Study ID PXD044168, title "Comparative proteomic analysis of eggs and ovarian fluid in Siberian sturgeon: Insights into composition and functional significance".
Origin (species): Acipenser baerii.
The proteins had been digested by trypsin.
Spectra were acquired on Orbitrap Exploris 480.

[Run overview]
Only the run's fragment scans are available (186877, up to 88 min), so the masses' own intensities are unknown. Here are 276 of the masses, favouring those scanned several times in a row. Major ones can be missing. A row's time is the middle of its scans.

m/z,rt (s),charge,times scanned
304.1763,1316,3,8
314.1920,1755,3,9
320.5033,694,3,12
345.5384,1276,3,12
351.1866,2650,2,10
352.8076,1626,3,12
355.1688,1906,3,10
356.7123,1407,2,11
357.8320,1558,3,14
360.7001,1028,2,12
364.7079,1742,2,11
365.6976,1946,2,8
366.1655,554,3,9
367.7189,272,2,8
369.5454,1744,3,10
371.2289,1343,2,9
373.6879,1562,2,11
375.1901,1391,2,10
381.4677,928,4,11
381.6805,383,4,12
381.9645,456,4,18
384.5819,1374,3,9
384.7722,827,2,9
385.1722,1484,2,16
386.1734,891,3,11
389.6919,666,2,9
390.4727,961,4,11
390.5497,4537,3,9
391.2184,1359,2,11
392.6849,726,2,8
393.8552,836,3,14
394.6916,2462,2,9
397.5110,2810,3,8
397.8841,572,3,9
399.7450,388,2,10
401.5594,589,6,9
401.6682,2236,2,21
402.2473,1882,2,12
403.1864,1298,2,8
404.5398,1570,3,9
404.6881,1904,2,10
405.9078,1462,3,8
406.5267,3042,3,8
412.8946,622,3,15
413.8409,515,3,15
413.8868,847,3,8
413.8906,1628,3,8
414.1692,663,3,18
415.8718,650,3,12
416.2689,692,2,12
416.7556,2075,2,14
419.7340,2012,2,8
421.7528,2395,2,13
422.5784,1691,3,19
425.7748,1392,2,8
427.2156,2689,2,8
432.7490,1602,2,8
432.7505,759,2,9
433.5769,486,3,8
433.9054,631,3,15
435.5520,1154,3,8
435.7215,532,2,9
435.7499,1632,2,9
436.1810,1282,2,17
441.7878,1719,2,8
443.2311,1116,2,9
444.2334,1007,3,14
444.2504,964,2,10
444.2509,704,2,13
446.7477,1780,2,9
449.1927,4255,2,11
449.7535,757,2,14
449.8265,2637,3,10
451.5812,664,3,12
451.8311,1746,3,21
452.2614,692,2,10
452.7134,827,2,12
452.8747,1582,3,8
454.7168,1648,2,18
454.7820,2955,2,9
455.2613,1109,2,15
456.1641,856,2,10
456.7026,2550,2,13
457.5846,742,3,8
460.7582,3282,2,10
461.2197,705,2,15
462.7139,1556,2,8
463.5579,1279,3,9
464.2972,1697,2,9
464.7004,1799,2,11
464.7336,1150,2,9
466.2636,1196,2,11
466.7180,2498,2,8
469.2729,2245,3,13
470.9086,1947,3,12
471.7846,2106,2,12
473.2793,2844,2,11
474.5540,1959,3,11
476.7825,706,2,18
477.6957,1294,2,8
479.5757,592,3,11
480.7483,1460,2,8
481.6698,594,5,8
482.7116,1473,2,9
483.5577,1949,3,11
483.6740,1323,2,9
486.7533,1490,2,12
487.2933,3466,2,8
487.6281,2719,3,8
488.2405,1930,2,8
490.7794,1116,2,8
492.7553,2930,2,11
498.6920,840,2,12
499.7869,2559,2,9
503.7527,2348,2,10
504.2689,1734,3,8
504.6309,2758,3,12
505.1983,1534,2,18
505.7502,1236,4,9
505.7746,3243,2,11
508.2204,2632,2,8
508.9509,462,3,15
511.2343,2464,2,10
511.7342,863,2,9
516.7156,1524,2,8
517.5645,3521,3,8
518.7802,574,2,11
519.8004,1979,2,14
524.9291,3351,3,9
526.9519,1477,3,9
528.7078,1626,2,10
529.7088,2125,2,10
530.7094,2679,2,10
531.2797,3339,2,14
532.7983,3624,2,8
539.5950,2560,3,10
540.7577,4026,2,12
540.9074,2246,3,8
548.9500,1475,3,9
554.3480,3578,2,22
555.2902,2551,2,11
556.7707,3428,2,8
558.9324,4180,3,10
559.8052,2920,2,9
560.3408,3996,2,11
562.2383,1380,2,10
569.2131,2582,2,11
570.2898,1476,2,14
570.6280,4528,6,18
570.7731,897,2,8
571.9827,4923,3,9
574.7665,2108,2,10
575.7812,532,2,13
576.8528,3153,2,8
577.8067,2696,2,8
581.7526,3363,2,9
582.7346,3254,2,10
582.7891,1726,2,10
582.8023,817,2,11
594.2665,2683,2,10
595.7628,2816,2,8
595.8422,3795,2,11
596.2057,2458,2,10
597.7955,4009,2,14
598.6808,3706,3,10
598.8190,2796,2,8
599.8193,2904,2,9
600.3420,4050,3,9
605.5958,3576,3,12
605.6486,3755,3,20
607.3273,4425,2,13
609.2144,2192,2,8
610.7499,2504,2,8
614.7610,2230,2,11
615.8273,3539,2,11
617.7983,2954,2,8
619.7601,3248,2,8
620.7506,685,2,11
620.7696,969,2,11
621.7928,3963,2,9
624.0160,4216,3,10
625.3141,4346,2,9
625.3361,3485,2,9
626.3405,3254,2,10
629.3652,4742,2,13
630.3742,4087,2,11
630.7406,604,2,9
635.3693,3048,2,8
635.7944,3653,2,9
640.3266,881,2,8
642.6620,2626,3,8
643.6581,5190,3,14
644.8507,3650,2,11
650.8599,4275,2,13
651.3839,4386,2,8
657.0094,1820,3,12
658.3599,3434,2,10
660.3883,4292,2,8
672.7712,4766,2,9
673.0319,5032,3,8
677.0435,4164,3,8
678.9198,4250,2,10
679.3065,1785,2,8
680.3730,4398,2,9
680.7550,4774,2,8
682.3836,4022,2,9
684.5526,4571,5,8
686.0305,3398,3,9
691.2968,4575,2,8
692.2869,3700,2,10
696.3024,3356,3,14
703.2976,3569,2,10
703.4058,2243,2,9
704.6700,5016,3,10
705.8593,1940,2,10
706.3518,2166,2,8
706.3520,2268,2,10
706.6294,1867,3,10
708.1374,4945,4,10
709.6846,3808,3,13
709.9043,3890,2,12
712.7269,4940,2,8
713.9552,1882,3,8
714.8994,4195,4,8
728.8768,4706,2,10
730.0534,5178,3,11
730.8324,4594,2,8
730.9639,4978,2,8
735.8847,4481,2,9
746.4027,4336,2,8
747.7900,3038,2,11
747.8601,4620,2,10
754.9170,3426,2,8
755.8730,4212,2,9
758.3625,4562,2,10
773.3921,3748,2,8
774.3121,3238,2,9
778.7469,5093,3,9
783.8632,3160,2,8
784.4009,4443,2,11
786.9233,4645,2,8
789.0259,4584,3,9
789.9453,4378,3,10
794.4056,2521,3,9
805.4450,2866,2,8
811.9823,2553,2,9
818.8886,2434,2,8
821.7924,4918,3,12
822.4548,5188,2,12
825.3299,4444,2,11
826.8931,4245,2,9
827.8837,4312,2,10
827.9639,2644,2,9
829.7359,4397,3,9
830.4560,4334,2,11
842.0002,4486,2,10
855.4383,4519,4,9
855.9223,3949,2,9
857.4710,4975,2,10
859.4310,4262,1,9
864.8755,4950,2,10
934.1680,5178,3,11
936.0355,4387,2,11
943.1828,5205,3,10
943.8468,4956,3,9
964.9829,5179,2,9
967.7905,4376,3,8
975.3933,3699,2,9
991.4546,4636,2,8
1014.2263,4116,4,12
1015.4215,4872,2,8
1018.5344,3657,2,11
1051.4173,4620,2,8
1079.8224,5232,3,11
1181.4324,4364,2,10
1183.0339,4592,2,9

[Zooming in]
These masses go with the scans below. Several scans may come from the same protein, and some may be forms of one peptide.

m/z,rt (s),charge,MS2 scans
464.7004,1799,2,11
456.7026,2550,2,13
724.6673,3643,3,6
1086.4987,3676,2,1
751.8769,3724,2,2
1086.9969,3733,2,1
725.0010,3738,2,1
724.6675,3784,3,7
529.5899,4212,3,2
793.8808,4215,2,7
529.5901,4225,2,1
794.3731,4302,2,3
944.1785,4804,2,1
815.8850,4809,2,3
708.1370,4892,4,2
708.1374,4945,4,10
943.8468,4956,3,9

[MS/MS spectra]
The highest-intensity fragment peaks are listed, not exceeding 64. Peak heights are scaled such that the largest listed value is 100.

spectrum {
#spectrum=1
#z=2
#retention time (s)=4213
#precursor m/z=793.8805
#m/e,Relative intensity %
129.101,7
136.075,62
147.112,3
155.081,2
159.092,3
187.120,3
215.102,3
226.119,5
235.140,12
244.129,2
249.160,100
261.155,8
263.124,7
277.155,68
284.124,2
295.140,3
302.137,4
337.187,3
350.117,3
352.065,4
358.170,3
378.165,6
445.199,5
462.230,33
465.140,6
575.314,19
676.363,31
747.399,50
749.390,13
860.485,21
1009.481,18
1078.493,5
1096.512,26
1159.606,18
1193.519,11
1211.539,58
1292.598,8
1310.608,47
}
First choice: LYVDSC[+45.9877]IATLSNNK 0.99
From: Zona pellucida sperm-binding protein 3 (ZP3, A0AAD8FWR2, Acipenser oxyrinchus)
Labelled peaks:
m/z 129.101: y1-18
m/z 136.075: imm. Y
m/z 147.112: y1
m/z 215.102: int VD
m/z 244.129: y2-17
m/z 249.160: a2
m/z 261.155: y2
m/z 277.155: b2
m/z 284.124: int VDS-18
m/z 302.137: int VDS
m/z 350.117: int SC[+45.9877]I
m/z 352.065: int DSC[+45.9877]
m/z 358.170: y3-17
m/z 378.165: int YVD
m/z 445.199: y4-17
m/z 462.230: y4
m/z 575.314: y5
m/z 676.363: y6
m/z 747.399: y7
m/z 860.485: y8
m/z 1009.481: y9
m/z 1078.493: y10-18
m/z 1096.512: y10
m/z 1193.519: y11-18
m/z 1211.539: y11
m/z 1292.598: y12-18
m/z 1310.608: y12

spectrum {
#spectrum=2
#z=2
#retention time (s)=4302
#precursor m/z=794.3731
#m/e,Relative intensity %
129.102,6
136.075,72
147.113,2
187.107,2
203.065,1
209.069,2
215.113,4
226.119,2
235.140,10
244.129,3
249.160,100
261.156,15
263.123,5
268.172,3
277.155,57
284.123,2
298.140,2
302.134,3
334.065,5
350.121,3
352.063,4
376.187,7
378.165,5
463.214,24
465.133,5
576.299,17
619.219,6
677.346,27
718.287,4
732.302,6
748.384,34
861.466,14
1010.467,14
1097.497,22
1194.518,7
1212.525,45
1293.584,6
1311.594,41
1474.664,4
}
First choice: LYVDSC[+45.9877]IATLSDNK 0.99
From: Zona pellucida sperm-binding protein 3 (ZP3, A0AAD8FWR2, Acipenser oxyrinchus) (or a close relative)
Labelled peaks:
m/z 129.102: y1-18
m/z 136.075: imm. Y
m/z 147.113: y1
m/z 203.065: int DS
m/z 244.129: y2-17
m/z 249.160: a2
m/z 261.156: y2
m/z 277.155: b2
m/z 284.123: int VDS-18
m/z 302.134: int VDS
m/z 350.121: int SC[+45.9877]I
m/z 352.063: int DSC[+45.9877]
m/z 378.165: int YVD
m/z 463.214: y4
m/z 576.299: y5
m/z 677.346: y6
m/z 748.384: y7
m/z 861.466: y8
m/z 1010.467: y9
m/z 1097.497: y10
m/z 1194.518: y11-18
m/z 1212.525: y11
m/z 1293.584: y12-18
m/z 1311.594: y12
m/z 1474.664: y13

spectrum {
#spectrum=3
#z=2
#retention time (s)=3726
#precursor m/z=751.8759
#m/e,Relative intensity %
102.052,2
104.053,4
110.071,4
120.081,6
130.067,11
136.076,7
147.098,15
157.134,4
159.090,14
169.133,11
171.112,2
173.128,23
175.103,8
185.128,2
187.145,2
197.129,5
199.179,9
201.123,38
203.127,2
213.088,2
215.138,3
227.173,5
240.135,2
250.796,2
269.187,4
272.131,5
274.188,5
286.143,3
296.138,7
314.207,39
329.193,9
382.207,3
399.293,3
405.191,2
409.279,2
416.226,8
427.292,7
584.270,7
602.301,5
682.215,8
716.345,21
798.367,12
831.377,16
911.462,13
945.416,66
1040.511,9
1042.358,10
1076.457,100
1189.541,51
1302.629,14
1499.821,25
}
First choice: SLLLMNDNWSGPR 0.99
From: Zona pellucida sperm-binding protein 3 (ZP3, A0AAD8FWR2, Acipenser oxyrinchus)
Labelled peaks:
m/z 104.053: imm. M
m/z 159.090: imm. W
m/z 173.128: a2
m/z 201.123: b2
m/z 314.207: b3
m/z 329.193: y3
m/z 399.293: a4
m/z 409.279: b4-18
m/z 416.226: y4
m/z 427.292: b4
m/z 602.301: y5
m/z 716.345: y6
m/z 831.377: y7
m/z 945.416: y8
m/z 1076.457: y9
m/z 1189.541: y10
m/z 1302.629: y11

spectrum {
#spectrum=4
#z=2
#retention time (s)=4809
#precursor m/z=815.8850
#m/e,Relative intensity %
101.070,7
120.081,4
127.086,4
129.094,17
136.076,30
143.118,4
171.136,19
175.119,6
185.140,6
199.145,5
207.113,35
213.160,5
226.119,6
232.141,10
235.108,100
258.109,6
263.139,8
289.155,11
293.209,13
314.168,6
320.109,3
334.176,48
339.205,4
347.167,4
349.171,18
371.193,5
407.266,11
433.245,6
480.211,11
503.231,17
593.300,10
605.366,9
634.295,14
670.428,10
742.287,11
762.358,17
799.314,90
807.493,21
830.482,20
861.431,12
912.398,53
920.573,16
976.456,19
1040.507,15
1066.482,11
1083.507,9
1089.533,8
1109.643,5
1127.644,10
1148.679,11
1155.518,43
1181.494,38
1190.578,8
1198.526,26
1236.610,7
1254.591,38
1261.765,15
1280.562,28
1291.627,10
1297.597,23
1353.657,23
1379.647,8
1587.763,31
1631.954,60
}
First choice: YAVVDK[+43.0058]LGC[+45.9877]LMDSK 0.90
From: Zona pellucida sperm-binding protein 3 (ZP3, A0AAD8FWR2, Acipenser oxyrinchus)
Labelled peaks:
m/z 136.076: imm. Y
m/z 199.145: int VV
m/z 207.113: a2
m/z 235.108: b2
m/z 314.168: int VVD
m/z 320.109: int LGC[+45.9877]
m/z 334.176: b3
m/z 349.171: y3
m/z 433.245: b4
m/z 480.211: y4
m/z 593.300: y5
m/z 742.287: y6
m/z 799.314: y7
m/z 912.398: y8
m/z 1066.482: y9-17
m/z 1083.507: y9
m/z 1181.494: y10-17
m/z 1198.526: y10
m/z 1280.562: y11-17
m/z 1297.597: y11
m/z 1379.647: y12-17

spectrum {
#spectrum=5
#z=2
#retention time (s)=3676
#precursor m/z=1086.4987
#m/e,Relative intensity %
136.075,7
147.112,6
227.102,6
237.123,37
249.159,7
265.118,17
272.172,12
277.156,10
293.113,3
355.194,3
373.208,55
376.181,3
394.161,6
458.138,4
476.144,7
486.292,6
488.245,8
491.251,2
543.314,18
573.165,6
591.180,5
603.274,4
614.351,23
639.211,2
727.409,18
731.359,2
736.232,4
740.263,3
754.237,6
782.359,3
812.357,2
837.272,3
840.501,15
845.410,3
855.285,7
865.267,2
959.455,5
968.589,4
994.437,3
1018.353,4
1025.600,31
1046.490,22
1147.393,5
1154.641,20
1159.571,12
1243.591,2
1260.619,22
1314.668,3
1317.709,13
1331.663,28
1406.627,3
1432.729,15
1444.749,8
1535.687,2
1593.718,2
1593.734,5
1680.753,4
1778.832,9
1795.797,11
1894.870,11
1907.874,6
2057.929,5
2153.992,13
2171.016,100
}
Compared with scan 2, the neutral mass is about 584.25 Da heavier. Recurring here: scan 2's b2. Shifted by that mass: scan 2's y1 to 731.359 (y6 here), y2 to 845.410 (y7 here).
First choice: LYVDSC[+45.9877]IATLSDNKDSEPR 0.90
From: Zona pellucida sperm-binding protein 3 (ZP3, A0AAD8FWR2, Acipenser oxyrinchus) (or a close relative)
Labelled peaks:
m/z 136.075: imm. Y
m/z 249.159: a2
m/z 272.172: y2
m/z 277.156: b2
m/z 488.245: y4
m/z 491.251: b4
m/z 603.274: y5
m/z 731.359: y6
m/z 845.410: y7
m/z 994.437: b9-18
m/z 1243.591: y11-18

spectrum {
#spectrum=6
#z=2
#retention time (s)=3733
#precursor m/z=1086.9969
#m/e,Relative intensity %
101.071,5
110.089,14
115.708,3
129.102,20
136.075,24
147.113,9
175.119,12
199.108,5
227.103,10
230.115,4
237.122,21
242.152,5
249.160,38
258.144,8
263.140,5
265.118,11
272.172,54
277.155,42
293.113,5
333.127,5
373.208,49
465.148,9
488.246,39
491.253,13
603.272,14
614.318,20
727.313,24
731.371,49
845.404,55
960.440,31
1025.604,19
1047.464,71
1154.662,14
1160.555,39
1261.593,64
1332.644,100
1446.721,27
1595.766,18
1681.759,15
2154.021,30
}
First choice: LYVDSC[+45.9877]IATLSDNKDSEPR isolated at M+1 0.99
From: Zona pellucida sperm-binding protein 3 (ZP3, A0AAD8FWR2, Acipenser oxyrinchus) (or a close relative)
Labelled peaks:
m/z 136.075: imm. Y
m/z 175.119: y1
m/z 199.108: int EP-28
m/z 227.103: int EP
m/z 249.160: a2
m/z 263.140: int YV
m/z 272.172: y2
m/z 277.155: b2
m/z 373.208: int ATLS
m/z 465.148: int DSC[+45.9877]I
m/z 488.246: y4
m/z 491.253: b4
m/z 603.272: y5
m/z 731.371: y6
m/z 845.404: y7
m/z 960.440: y8
m/z 1047.464: y9
m/z 1160.555: y10
m/z 1261.593: y11
m/z 1332.644: y12
m/z 1681.759: y15

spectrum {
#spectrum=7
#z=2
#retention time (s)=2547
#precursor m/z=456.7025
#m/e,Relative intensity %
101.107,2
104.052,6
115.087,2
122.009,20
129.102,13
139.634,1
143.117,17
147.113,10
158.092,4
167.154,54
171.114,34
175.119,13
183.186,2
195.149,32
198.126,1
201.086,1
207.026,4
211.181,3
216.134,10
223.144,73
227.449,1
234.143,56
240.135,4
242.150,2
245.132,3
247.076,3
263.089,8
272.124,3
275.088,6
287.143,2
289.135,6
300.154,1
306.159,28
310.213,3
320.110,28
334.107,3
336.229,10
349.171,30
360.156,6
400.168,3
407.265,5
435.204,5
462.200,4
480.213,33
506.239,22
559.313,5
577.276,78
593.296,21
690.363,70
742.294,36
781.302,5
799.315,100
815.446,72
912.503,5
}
Against scan 4, the neutral mass is about 718.37 Da lighter. Recurring here: that scan's y3, y4, y5, y6 and y7.
First choice: LGC[+45.9877]LMDSK 0.99
From: Zona pellucida sperm-binding protein 3 (ZP3, A0AAD8FWR2, Acipenser oxyrinchus)
Labelled peaks:
m/z 101.107: imm. K
m/z 104.052: imm. M
m/z 129.102: y1-18
m/z 143.117: a2
m/z 147.113: y1
m/z 171.114: b2
m/z 207.026: int GC[+45.9877]
m/z 216.134: y2-18
m/z 234.143: y2
m/z 245.132: int LM
m/z 247.076: int MD
m/z 263.089: int C[+45.9877]L
m/z 320.110: b3
m/z 334.107: int MDS
m/z 349.171: y3
m/z 462.200: y4-18
m/z 480.213: y4
m/z 593.296: y5
m/z 742.294: y6
m/z 781.302: y7-18
m/z 799.315: y7

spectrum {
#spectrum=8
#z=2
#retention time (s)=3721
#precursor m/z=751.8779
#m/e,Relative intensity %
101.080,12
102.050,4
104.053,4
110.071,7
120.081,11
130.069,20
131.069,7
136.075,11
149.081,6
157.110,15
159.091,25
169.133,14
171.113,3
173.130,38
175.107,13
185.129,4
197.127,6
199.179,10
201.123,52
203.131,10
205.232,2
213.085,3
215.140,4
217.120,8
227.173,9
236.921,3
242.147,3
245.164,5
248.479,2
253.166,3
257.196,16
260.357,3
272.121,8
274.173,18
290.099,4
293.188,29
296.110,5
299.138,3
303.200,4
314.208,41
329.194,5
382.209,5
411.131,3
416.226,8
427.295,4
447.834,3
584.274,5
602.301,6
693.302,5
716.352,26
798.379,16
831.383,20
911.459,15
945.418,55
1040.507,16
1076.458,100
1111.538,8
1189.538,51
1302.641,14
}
Same precursor as scan 3 and at about the same time. Recurring here: that scan's y4, y5, y6, y7, y8, y9, y10 and y11.
First choice: SLLLMNDNWSGPR 0.99
From: Zona pellucida sperm-binding protein 3 (ZP3, A0AAD8FWR2, Acipenser oxyrinchus)
Labelled peaks:
m/z 104.053: imm. M
m/z 157.110: y1-18
m/z 159.091: imm. W
m/z 173.130: a2
m/z 201.123: b2
m/z 314.208: b3
m/z 329.194: y3
m/z 416.226: y4
m/z 427.295: b4
m/z 602.301: y5
m/z 716.352: y6
m/z 831.383: y7
m/z 945.418: y8
m/z 1076.458: y9
m/z 1189.538: y10
m/z 1302.641: y11

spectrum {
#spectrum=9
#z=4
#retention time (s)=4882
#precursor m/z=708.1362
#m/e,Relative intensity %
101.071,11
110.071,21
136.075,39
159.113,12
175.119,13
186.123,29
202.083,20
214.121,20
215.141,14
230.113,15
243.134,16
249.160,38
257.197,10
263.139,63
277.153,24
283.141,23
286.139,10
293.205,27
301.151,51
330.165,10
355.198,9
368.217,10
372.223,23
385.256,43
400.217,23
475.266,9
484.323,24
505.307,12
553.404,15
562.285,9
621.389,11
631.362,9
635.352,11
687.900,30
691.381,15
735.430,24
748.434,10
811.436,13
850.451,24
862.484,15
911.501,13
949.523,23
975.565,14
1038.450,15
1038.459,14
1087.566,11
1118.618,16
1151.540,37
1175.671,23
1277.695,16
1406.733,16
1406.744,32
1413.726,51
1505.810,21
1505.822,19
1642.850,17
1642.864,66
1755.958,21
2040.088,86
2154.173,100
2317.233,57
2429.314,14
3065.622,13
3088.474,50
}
First choice: VSNVIYLGDILHVEASVAVDNHVPLR 0.99
From: Zona pellucida sperm-binding protein 3 (ZP3, A0AAD8FWR2, Acipenser oxyrinchus)
Labelled peaks:
m/z 110.071: imm. H
m/z 136.075: imm. Y
m/z 159.113: a2
m/z 175.119: y1
m/z 186.123: int NV-28
m/z 202.083: int SN
m/z 214.121: int NV
m/z 249.160: int IY-28
m/z 277.153: int IY
m/z 283.141: b3-18
m/z 286.139: int LGD
m/z 301.151: b3
m/z 368.217: y6^2
m/z 372.223: a4
m/z 385.256: y3
m/z 400.217: b4
m/z 475.266: y8^2
m/z 484.323: y4
m/z 621.389: y5
m/z 735.430: y6
m/z 850.451: y7
m/z 949.523: y8
m/z 1277.695: y12
m/z 1406.733: y13
m/z 1505.810: y14
m/z 1642.864: y15
m/z 1755.958: y16
m/z 2154.173: y20
m/z 2317.233: y21

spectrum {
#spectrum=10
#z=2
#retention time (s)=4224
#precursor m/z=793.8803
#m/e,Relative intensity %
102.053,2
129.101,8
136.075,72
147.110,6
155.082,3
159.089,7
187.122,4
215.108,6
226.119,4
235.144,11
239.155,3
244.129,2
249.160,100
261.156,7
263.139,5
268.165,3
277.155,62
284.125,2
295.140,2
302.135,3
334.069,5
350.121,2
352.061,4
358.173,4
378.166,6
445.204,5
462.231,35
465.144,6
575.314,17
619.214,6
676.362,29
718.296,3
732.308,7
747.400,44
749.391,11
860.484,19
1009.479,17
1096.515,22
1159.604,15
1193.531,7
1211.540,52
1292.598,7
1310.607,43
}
The same precursor as scan 1 and at about the same time. Recurring here: that scan's y5, y6, y7, y8, y9, y10, y11 and y12.
First choice: LYVDSC[+45.9877]IATLSNNK 0.99
From: Zona pellucida sperm-binding protein 3 (ZP3, A0AAD8FWR2, Acipenser oxyrinchus)
Labelled peaks:
m/z 129.101: y1-18
m/z 136.075: imm. Y
m/z 147.110: y1
m/z 235.144: int YV-28
m/z 244.129: y2-17
m/z 249.160: a2
m/z 261.156: y2
m/z 263.139: int YV
m/z 277.155: b2
m/z 284.125: int VDS-18
m/z 302.135: int VDS
m/z 350.121: int SC[+45.9877]I
m/z 352.061: int DSC[+45.9877]
m/z 358.173: y3-17
m/z 378.166: int YVD
m/z 445.204: y4-17
m/z 462.231: y4
m/z 465.144: int DSC[+45.9877]I
m/z 575.314: y5
m/z 676.362: y6
m/z 747.400: y7
m/z 860.484: y8
m/z 1009.479: y9
m/z 1096.515: y10
m/z 1193.531: y11-18
m/z 1211.540: y11
m/z 1292.598: y12-18
m/z 1310.607: y12

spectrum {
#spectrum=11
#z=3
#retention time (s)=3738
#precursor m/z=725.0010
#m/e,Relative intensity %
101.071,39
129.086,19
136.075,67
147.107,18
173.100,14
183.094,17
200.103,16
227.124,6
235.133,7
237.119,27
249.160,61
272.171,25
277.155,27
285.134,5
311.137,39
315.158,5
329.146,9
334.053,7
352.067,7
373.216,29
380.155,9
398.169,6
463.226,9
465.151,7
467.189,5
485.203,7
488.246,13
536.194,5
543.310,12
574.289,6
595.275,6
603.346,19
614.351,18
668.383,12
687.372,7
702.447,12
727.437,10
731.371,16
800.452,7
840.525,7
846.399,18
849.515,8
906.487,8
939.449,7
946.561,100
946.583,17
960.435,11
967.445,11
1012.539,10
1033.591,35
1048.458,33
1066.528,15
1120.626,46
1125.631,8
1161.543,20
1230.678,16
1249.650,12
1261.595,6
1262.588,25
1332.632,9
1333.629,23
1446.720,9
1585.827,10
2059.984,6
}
Compared with scan 5, this peptide measures about 1.00 Da heavier. Recurring here: scan 5's b2, y2, y4 and y6. Moved by the same mass: scan 5's y7 to 846.399.
First choice: LYVDSC[+45.9877]IATLSDN[+0.9840]KDSEPR 0.99
From: Zona pellucida sperm-binding protein 3 (ZP3, A0AAD8FWR2, Acipenser oxyrinchus) (or a close relative)
Labelled peaks:
m/z 136.075: imm. Y
m/z 249.160: a2
m/z 272.171: y2
m/z 277.155: b2
m/z 334.053: int DSC[+45.9877]-18
m/z 352.067: int DSC[+45.9877]
m/z 465.151: int DSC[+45.9877]I
m/z 488.246: y4
m/z 731.371: y6
m/z 846.399: y7
m/z 1048.458: y9
m/z 1161.543: y10
m/z 1262.588: y11
m/z 1333.629: y12
m/z 1446.720: y13

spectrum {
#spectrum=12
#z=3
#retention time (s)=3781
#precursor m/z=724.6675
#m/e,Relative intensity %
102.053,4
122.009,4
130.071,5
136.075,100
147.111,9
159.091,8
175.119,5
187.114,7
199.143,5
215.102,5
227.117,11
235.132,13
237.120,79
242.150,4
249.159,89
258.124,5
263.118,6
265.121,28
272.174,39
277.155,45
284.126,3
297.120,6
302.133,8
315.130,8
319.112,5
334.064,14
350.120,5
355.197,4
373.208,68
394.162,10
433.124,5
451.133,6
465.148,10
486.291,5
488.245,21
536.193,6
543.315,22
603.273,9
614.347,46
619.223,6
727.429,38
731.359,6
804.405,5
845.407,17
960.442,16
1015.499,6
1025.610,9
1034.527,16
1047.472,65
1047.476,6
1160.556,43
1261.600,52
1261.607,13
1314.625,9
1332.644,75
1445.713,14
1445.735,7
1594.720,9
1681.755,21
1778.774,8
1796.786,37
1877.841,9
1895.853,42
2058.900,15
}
The same neutral mass as scan 5, in a different charge state, but 2 min later. Shared peaks include scan 5's b2, y2, y4, y5, y6 and y7.
First choice: LYVDSC[+45.9877]IATLSDNKDSEPR 0.99
From: Zona pellucida sperm-binding protein 3 (ZP3, A0AAD8FWR2, Acipenser oxyrinchus) (or a close relative)
Labelled peaks:
m/z 136.075: imm. Y
m/z 175.119: y1
m/z 215.102: int VD
m/z 249.159: a2
m/z 272.174: y2
m/z 277.155: b2
m/z 284.126: int VDS-18
m/z 302.133: int VDS
m/z 350.120: int SC[+45.9877]I
m/z 373.208: int ATLS
m/z 451.133: int VDSC[+45.9877]
m/z 465.148: int DSC[+45.9877]I
m/z 488.245: y4
m/z 603.273: y5
m/z 731.359: y6
m/z 845.407: y7
m/z 960.442: y8
m/z 1047.472: y9
m/z 1160.556: y10
m/z 1261.600: y11
m/z 1314.625: y12-18
m/z 1332.644: y12
m/z 1445.713: y13
m/z 1594.720: y14
m/z 1681.755: y15
m/z 1778.774: y16-18
m/z 1796.786: y16
m/z 1877.841: y17-18
m/z 1895.853: y17
m/z 2058.900: y18

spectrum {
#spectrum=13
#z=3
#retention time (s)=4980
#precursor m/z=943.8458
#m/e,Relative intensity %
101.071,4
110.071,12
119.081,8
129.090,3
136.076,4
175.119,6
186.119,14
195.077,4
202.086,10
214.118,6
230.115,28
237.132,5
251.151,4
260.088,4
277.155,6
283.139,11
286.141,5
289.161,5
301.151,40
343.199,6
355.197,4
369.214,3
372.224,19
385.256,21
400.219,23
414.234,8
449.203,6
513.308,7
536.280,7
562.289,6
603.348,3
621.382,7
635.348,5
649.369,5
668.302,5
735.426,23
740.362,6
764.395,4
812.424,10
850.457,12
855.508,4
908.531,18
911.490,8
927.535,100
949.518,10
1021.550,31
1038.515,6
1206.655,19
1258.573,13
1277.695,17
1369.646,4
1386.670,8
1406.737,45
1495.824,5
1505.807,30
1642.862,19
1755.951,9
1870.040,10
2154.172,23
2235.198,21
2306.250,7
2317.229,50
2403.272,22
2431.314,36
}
The same neutral mass as scan 9, in a different charge state, but 2 min later. Shared peaks include that scan's y8, y12, y13, y14, y15, y16, y20 and y21.
First choice: VSNVIYLGDILHVEASVAVDNHVPLR 0.99
From: Zona pellucida sperm-binding protein 3 (ZP3, A0AAD8FWR2, Acipenser oxyrinchus)
Labelled peaks:
m/z 110.071: imm. H
m/z 136.076: imm. Y
m/z 175.119: y1
m/z 214.118: int NV
m/z 237.132: int HV
m/z 251.151: int LH
m/z 277.155: int IY
m/z 283.139: b3-18
m/z 286.141: int LGD
m/z 301.151: b3
m/z 372.224: a4
m/z 385.256: y3
m/z 400.219: b4
m/z 414.234: int SNVI
m/z 449.203: int YLGD
m/z 513.308: b5
m/z 621.382: y5
m/z 735.426: y6
m/z 850.457: y7
m/z 949.518: y8
m/z 1206.655: y11
m/z 1277.695: y12
m/z 1406.737: y13
m/z 1505.807: y14
m/z 1642.862: y15
m/z 1755.951: y16
m/z 2154.172: y20
m/z 2317.229: y21

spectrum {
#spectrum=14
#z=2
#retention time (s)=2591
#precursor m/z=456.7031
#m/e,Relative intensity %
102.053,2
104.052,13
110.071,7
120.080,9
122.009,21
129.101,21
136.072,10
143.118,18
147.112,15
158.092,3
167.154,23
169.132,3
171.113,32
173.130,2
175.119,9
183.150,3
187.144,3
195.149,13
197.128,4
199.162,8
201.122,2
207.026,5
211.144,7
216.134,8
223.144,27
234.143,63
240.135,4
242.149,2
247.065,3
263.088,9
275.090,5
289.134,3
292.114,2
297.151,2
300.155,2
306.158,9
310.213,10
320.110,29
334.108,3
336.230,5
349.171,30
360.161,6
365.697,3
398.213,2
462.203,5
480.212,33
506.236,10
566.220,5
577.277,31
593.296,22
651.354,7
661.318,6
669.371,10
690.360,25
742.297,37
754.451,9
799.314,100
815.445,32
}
Same precursor as scan 7. Recurring here: scan 7's b3, y1, y2, y3, y4, y5, y6 and y7.
First choice: LGC[+45.9877]LMDSK 0.99
From: Zona pellucida sperm-binding protein 3 (ZP3, A0AAD8FWR2, Acipenser oxyrinchus)
Labelled peaks:
m/z 104.052: imm. M
m/z 129.101: y1-18
m/z 143.118: a2
m/z 147.112: y1
m/z 171.113: b2
m/z 207.026: int GC[+45.9877]
m/z 216.134: y2-18
m/z 234.143: y2
m/z 263.088: int C[+45.9877]L
m/z 292.114: a3
m/z 297.151: y5^2
m/z 320.110: b3
m/z 334.108: int MDS
m/z 349.171: y3
m/z 360.161: int LMD
m/z 462.203: y4-18
m/z 480.212: y4
m/z 593.296: y5
m/z 742.297: y6
m/z 799.314: y7

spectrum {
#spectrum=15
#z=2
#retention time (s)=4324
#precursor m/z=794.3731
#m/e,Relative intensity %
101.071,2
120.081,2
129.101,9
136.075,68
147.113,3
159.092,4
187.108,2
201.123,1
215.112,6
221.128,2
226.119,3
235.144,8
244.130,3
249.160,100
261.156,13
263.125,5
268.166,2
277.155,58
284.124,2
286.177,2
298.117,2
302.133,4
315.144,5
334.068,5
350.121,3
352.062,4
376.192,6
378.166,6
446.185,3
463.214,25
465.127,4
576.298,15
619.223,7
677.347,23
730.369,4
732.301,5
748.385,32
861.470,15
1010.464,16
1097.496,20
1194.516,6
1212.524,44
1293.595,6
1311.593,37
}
The same precursor as scan 2 and at about the same time. Recurring here: scan 2's y5, y6, y7, y8, y9, y10, y11 and y12.
First choice: LYVDSC[+45.9877]IATLSDNK 0.99
From: Zona pellucida sperm-binding protein 3 (ZP3, A0AAD8FWR2, Acipenser oxyrinchus) (or a close relative)
Labelled peaks:
m/z 129.101: y1-18
m/z 136.075: imm. Y
m/z 147.113: y1
m/z 201.123: int LS
m/z 244.130: y2-17
m/z 249.160: a2
m/z 261.156: y2
m/z 268.166: int IAT-18
m/z 277.155: b2
m/z 284.124: int VDS-18
m/z 286.177: int IAT
m/z 302.133: int VDS
m/z 350.121: int SC[+45.9877]I
m/z 352.062: int DSC[+45.9877]
m/z 378.166: int YVD
m/z 446.185: y4-17
m/z 463.214: y4
m/z 576.298: y5
m/z 677.347: y6
m/z 730.369: y7-18
m/z 748.385: y7
m/z 861.470: y8
m/z 1010.464: y9
m/z 1097.496: y10
m/z 1194.516: y11-18
m/z 1212.524: y11
m/z 1311.593: y12

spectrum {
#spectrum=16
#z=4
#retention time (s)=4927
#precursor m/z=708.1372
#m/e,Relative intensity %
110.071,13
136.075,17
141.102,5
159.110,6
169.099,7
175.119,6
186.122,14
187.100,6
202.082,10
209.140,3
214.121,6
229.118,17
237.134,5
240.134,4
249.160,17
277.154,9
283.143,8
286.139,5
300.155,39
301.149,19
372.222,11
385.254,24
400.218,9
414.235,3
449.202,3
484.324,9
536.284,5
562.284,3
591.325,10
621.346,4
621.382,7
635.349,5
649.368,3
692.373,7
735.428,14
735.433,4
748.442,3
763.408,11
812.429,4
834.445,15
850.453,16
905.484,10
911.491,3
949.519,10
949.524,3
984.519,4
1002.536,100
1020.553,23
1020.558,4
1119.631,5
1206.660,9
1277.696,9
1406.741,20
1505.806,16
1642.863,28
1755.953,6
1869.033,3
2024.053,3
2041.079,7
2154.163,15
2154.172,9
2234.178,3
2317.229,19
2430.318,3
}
Same precursor as scan 9. The peaks in common include scan 9's y8, y12, y13, y14, y15, y16, y20 and y21.
First choice: VSNVIYLGDILHVEASVAVDNHVPLR 0.99
From: Zona pellucida sperm-binding protein 3 (ZP3, A0AAD8FWR2, Acipenser oxyrinchus)
Labelled peaks:
m/z 110.071: imm. H
m/z 136.075: imm. Y
m/z 159.110: a2
m/z 169.099: b2-18
m/z 175.119: y1
m/z 202.082: int SN
m/z 209.140: int HV-28
m/z 229.118: int DI
m/z 237.134: int HV
m/z 249.160: int IY-28
m/z 277.154: int IY
m/z 283.143: b3-18
m/z 286.139: int LGD
m/z 300.155: int VEA
m/z 301.149: b3
m/z 372.222: a4
m/z 385.254: y3
m/z 400.218: b4
m/z 414.235: int SNVI
m/z 449.202: int YLGD
m/z 484.324: y4
m/z 621.382: y5
m/z 735.428: y6
m/z 850.453: y7
m/z 905.484: b17^2
m/z 949.519: y8
m/z 1020.558: y9
m/z 1119.631: y10
m/z 1206.660: y11
m/z 1277.696: y12
m/z 1406.741: y13
m/z 1505.806: y14
m/z 1642.863: y15
m/z 1755.953: y16
m/z 1869.033: y17
m/z 2024.053: y19-17
m/z 2041.079: y19
m/z 2154.163: y20
m/z 2317.229: y21
m/z 2430.318: y22

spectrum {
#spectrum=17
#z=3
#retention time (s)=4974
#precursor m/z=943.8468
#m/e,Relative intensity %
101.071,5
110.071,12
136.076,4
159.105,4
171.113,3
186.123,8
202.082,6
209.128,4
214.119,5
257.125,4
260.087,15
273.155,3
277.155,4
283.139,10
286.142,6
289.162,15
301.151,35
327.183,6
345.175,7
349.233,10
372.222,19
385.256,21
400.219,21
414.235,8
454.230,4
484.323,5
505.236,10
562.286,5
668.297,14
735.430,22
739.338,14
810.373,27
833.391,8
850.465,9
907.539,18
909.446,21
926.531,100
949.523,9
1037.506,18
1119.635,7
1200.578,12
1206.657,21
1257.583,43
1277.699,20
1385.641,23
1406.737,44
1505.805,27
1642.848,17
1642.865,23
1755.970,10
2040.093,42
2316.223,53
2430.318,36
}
The same neutral mass as scan 16, at another charge. The peaks in common include scan 16's y10, y11, y12, y13, y14, y15, y16 and y22.
First choice: VSNVIYLGDILHVEASVAVDNHVPLR 0.99
From: Zona pellucida sperm-binding protein 3 (ZP3, A0AAD8FWR2, Acipenser oxyrinchus)
Labelled peaks:
m/z 110.071: imm. H
m/z 136.076: imm. Y
m/z 273.155: a3
m/z 283.139: b3-18
m/z 286.142: int LGD
m/z 301.151: b3
m/z 372.222: a4
m/z 385.256: y3
m/z 400.219: b4
m/z 414.235: int SNVI
m/z 484.323: y4
m/z 735.430: y6
m/z 850.465: y7
m/z 949.523: y8
m/z 1119.635: y10
m/z 1206.657: y11
m/z 1277.699: y12
m/z 1406.737: y13
m/z 1505.805: y14
m/z 1642.865: y15
m/z 1755.970: y16
m/z 2430.318: y22
Looks chimeric with: SDGLQQGYQVAAYTDNR/2 at m/z 943.44, with b3 260.087, y2 289.162, y4 505.236, y5 668.297, y6 739.338, y7 810.373, y8 909.446, y9 1037.506, y11 1257.583, y12 1385.641

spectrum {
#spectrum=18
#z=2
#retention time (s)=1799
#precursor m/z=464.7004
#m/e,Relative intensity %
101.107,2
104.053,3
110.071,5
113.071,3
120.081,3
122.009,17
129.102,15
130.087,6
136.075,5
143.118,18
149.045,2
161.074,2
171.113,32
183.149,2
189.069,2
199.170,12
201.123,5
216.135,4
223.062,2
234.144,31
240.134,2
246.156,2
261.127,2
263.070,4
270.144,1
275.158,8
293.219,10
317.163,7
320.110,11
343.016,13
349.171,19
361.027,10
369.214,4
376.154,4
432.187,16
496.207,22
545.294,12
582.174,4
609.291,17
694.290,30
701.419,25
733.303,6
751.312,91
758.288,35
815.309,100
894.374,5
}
Against scan 14, the neutral mass is about 15.99 Da heavier. Shared peaks include that scan's b2, b3, y2 and y3. Shifted by that mass: scan 14's y4 to 496.207, y5 to 609.291, y6 to 758.288, y7 to 815.309.
First choice: LGC[+45.9877]LM[+15.9949]DSK 0.99
From: Zona pellucida sperm-binding protein 3 (ZP3, A0AAD8FWR2, Acipenser oxyrinchus)
Labelled peaks:
m/z 101.107: imm. K
m/z 104.053: imm. M
m/z 129.102: y1-18
m/z 130.087: y1-17
m/z 143.118: a2
m/z 171.113: b2
m/z 216.135: y2-18
m/z 234.144: y2
m/z 261.127: int LM[+15.9949]
m/z 263.070: int M[+15.9949]D
m/z 320.110: b3
m/z 349.171: y3
m/z 376.154: int LM[+15.9949]D
m/z 496.207: y4
m/z 545.294: y5-64
m/z 609.291: y5
m/z 694.290: y6-64
m/z 751.312: y7-64
m/z 758.288: y6
m/z 815.309: y7

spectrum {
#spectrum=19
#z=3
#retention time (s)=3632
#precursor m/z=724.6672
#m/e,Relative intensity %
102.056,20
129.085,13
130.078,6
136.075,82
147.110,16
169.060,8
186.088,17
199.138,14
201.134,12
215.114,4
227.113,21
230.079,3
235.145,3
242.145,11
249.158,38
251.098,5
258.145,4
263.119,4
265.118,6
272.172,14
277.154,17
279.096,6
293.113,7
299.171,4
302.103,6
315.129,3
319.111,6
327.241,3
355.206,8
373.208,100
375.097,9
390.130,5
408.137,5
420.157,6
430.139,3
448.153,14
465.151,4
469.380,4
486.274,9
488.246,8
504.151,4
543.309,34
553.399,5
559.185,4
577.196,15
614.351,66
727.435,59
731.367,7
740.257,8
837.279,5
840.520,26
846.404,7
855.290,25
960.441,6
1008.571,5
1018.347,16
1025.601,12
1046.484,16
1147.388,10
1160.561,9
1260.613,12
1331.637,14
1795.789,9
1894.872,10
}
First choice: LYVDSC[+45.9877]IATLSDNKDSEPR 0.40; else LYVDSC[+45.9877]IATLSNN[+0.9840]KDSEPR 0.15
The fragments do not clearly separate these candidates.
From: Zona pellucida sperm-binding protein 3 (ZP3, A0AAD8FWR2, Acipenser oxyrinchus) (or a close relative), if the peptide is right
Labelled peaks, assuming the first:
m/z 102.056: imm. E
m/z 136.075: imm. Y
m/z 249.158: a2
m/z 272.172: y2
m/z 277.154: b2
m/z 488.246: y4
m/z 731.367: y6
m/z 960.441: y8
m/z 1160.561: y10

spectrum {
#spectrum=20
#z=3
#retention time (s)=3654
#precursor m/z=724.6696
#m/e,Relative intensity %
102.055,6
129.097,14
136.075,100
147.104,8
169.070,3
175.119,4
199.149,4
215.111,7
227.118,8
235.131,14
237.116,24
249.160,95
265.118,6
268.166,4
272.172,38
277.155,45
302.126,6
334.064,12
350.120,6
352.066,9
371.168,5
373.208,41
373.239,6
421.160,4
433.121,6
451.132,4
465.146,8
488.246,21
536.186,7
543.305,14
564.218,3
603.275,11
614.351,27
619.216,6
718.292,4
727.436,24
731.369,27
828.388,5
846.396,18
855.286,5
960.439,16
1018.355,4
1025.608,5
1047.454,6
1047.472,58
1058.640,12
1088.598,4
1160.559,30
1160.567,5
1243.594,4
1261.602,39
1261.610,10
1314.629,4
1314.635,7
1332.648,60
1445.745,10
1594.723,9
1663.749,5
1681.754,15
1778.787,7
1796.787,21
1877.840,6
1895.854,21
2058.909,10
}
Same neutral mass as scan 5, in a different charge state and at about the same time. Recurring here: that scan's b2, y2, y4, y5 and y6.
First choice: LYVDSC[+45.9877]IATLSDNKDSEPR 0.99
From: Zona pellucida sperm-binding protein 3 (ZP3, A0AAD8FWR2, Acipenser oxyrinchus) (or a close relative)
Labelled peaks:
m/z 102.055: imm. E
m/z 136.075: imm. Y
m/z 175.119: y1
m/z 249.160: a2
m/z 272.172: y2
m/z 277.155: b2
m/z 350.120: int SC[+45.9877]I
m/z 352.066: int DSC[+45.9877]
m/z 373.208: int ATLS
m/z 421.160: int SC[+45.9877]IA
m/z 451.132: int VDSC[+45.9877]
m/z 465.146: int DSC[+45.9877]I
m/z 488.246: y4
m/z 603.275: y5
m/z 731.369: y6
m/z 828.388: y7-17
m/z 960.439: y8
m/z 1047.472: y9
m/z 1160.559: y10
m/z 1243.594: y11-18
m/z 1261.602: y11
m/z 1314.629: y12-18
m/z 1332.648: y12
m/z 1594.723: y14
m/z 1663.749: y15-18
m/z 1681.754: y15
m/z 1796.787: y16
m/z 1877.840: y17-18
m/z 1895.854: y17
m/z 2058.909: y18

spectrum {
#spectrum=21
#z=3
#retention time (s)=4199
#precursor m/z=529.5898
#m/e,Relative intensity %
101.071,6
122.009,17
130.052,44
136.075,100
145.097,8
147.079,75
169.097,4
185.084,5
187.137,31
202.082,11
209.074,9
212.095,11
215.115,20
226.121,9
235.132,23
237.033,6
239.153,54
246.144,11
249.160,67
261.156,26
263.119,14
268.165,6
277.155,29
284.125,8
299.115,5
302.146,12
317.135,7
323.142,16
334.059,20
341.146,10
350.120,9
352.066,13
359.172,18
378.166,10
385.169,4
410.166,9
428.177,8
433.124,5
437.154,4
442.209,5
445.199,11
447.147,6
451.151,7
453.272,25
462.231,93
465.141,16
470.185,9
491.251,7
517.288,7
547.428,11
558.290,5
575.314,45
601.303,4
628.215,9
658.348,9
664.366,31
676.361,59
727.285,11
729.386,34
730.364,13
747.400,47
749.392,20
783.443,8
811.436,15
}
The same neutral mass as scan 1, in a different charge state and at about the same time. The peaks in common include scan 1's b2, y2, y4, y5, y6 and y7.
First choice: LYVDSC[+45.9877]IATLSNNK 0.99
From: Zona pellucida sperm-binding protein 3 (ZP3, A0AAD8FWR2, Acipenser oxyrinchus)
Labelled peaks:
m/z 136.075: imm. Y
m/z 202.082: int SN
m/z 249.160: a2
m/z 261.156: y2
m/z 277.155: b2
m/z 350.120: int SC[+45.9877]I
m/z 352.066: int DSC[+45.9877]
m/z 378.166: int YVD
m/z 445.199: y4-17
m/z 462.231: y4
m/z 491.251: b4
m/z 558.290: y5-17
m/z 575.314: y5
m/z 658.348: y6-18
m/z 676.361: y6
m/z 727.285: b6
m/z 729.386: y7-18
m/z 747.400: y7

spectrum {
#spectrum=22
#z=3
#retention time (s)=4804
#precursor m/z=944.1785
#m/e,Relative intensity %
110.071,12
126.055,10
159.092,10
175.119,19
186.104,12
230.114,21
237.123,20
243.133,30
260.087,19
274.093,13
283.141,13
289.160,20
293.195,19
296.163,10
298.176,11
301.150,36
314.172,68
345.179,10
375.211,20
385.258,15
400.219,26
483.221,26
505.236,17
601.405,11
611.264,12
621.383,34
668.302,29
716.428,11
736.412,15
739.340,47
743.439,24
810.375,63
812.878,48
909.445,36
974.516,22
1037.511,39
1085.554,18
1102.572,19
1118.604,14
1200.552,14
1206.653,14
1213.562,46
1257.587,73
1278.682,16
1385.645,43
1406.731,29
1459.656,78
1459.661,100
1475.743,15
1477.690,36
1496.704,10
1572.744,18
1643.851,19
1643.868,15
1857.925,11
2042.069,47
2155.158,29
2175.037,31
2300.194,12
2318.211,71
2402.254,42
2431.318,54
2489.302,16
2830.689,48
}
Relative to scan 16, the neutral mass is about 0.99 Da heavier. Shared peaks include scan 16's b3, b4, y1, y3 and y5. Moved by the same mass: scan 16's y6 to 736.412, y12 to 1278.682, y15 to 1643.851, y19 to 2042.069, y20 to 2155.158.
First choice: VSNVIYLGDILHVEASVAVDN[+0.9840]HVPLR 0.90
From: Zona pellucida sperm-binding protein 3 (ZP3, A0AAD8FWR2, Acipenser oxyrinchus)
Labelled peaks:
m/z 110.071: imm. H
m/z 175.119: y1
m/z 283.141: b3-18
m/z 301.150: b3
m/z 385.258: y3
m/z 400.219: b4
m/z 621.383: y5
m/z 736.412: y6
m/z 1278.682: y12
m/z 1643.851: y15
m/z 2042.069: y19
m/z 2155.158: y20
m/z 2300.194: y21-18
m/z 2318.211: y21
m/z 2431.318: y22

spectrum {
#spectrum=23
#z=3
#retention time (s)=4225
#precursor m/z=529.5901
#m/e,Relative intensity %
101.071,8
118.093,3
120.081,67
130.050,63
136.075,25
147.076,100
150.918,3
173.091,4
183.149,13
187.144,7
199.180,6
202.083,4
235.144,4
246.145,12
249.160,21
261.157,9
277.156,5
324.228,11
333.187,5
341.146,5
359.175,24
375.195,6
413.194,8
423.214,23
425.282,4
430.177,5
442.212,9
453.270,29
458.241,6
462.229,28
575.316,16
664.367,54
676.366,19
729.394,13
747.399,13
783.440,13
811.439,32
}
The same precursor as scan 21 and at about the same time. Shared peaks include that scan's b2, y2, y4, y5, y6 and y7.
First choice: LYVDSC[+45.9877]IATLSNNK 0.99
From: Zona pellucida sperm-binding protein 3 (ZP3, A0AAD8FWR2, Acipenser oxyrinchus)
Labelled peaks:
m/z 136.075: imm. Y
m/z 249.160: a2
m/z 261.157: y2
m/z 277.156: b2
m/z 375.195: y3
m/z 462.229: y4
m/z 575.316: y5
m/z 676.366: y6
m/z 729.394: y7-18
m/z 747.399: y7

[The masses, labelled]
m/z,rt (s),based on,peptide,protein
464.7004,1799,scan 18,LGC[+45.9877]LM[+15.9949]DSK,ZP3
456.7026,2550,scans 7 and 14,LGC[+45.9877]LMDSK,ZP3
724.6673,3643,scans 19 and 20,LYVDSC[+45.9877]IATLSDNKDSEPR,ZP3 (or a close relative)
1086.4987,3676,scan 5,LYVDSC[+45.9877]IATLSDNKDSEPR,ZP3 (or a close relative)
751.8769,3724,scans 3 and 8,SLLLMNDNWSGPR,ZP3
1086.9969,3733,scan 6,LYVDSC[+45.9877]IATLSDNKDSEPR isolated at M+1,ZP3 (or a close relative)
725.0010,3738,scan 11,LYVDSC[+45.9877]IATLSDN[+0.9840]KDSEPR,ZP3 (or a close relative)
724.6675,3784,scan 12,LYVDSC[+45.9877]IATLSDNKDSEPR,ZP3 (or a close relative)
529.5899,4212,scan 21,LYVDSC[+45.9877]IATLSNNK,ZP3
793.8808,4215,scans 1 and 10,LYVDSC[+45.9877]IATLSNNK,ZP3
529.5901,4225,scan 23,LYVDSC[+45.9877]IATLSNNK,ZP3
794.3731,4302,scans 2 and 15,LYVDSC[+45.9877]IATLSDNK,ZP3 (or a close relative)
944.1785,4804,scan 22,VSNVIYLGDILHVEASVAVDN[+0.9840]HVPLR,ZP3
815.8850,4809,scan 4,YAVVDK[+43.0058]LGC[+45.9877]LMDSK,ZP3
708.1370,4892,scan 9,VSNVIYLGDILHVEASVAVDNHVPLR,ZP3
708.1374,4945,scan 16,VSNVIYLGDILHVEASVAVDNHVPLR,ZP3
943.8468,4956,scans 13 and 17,VSNVIYLGDILHVEASVAVDNHVPLR,ZP3

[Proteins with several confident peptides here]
- Scans 1, 2, 3, 4, 5, 6, 7, 8, 9, 10, 11, 12, 13, 14, 15, 16, 17, 18, 20, 21, 22 and 23: 7 peptides of Zona pellucida sperm-binding protein 3 (ZP3, A0AAD8FWR2, Acipenser oxyrinchus). These scans cover residues 208-279 of its 533 residues. 2 of the peptides could also come from a close relative. Scan 19 may belong here too.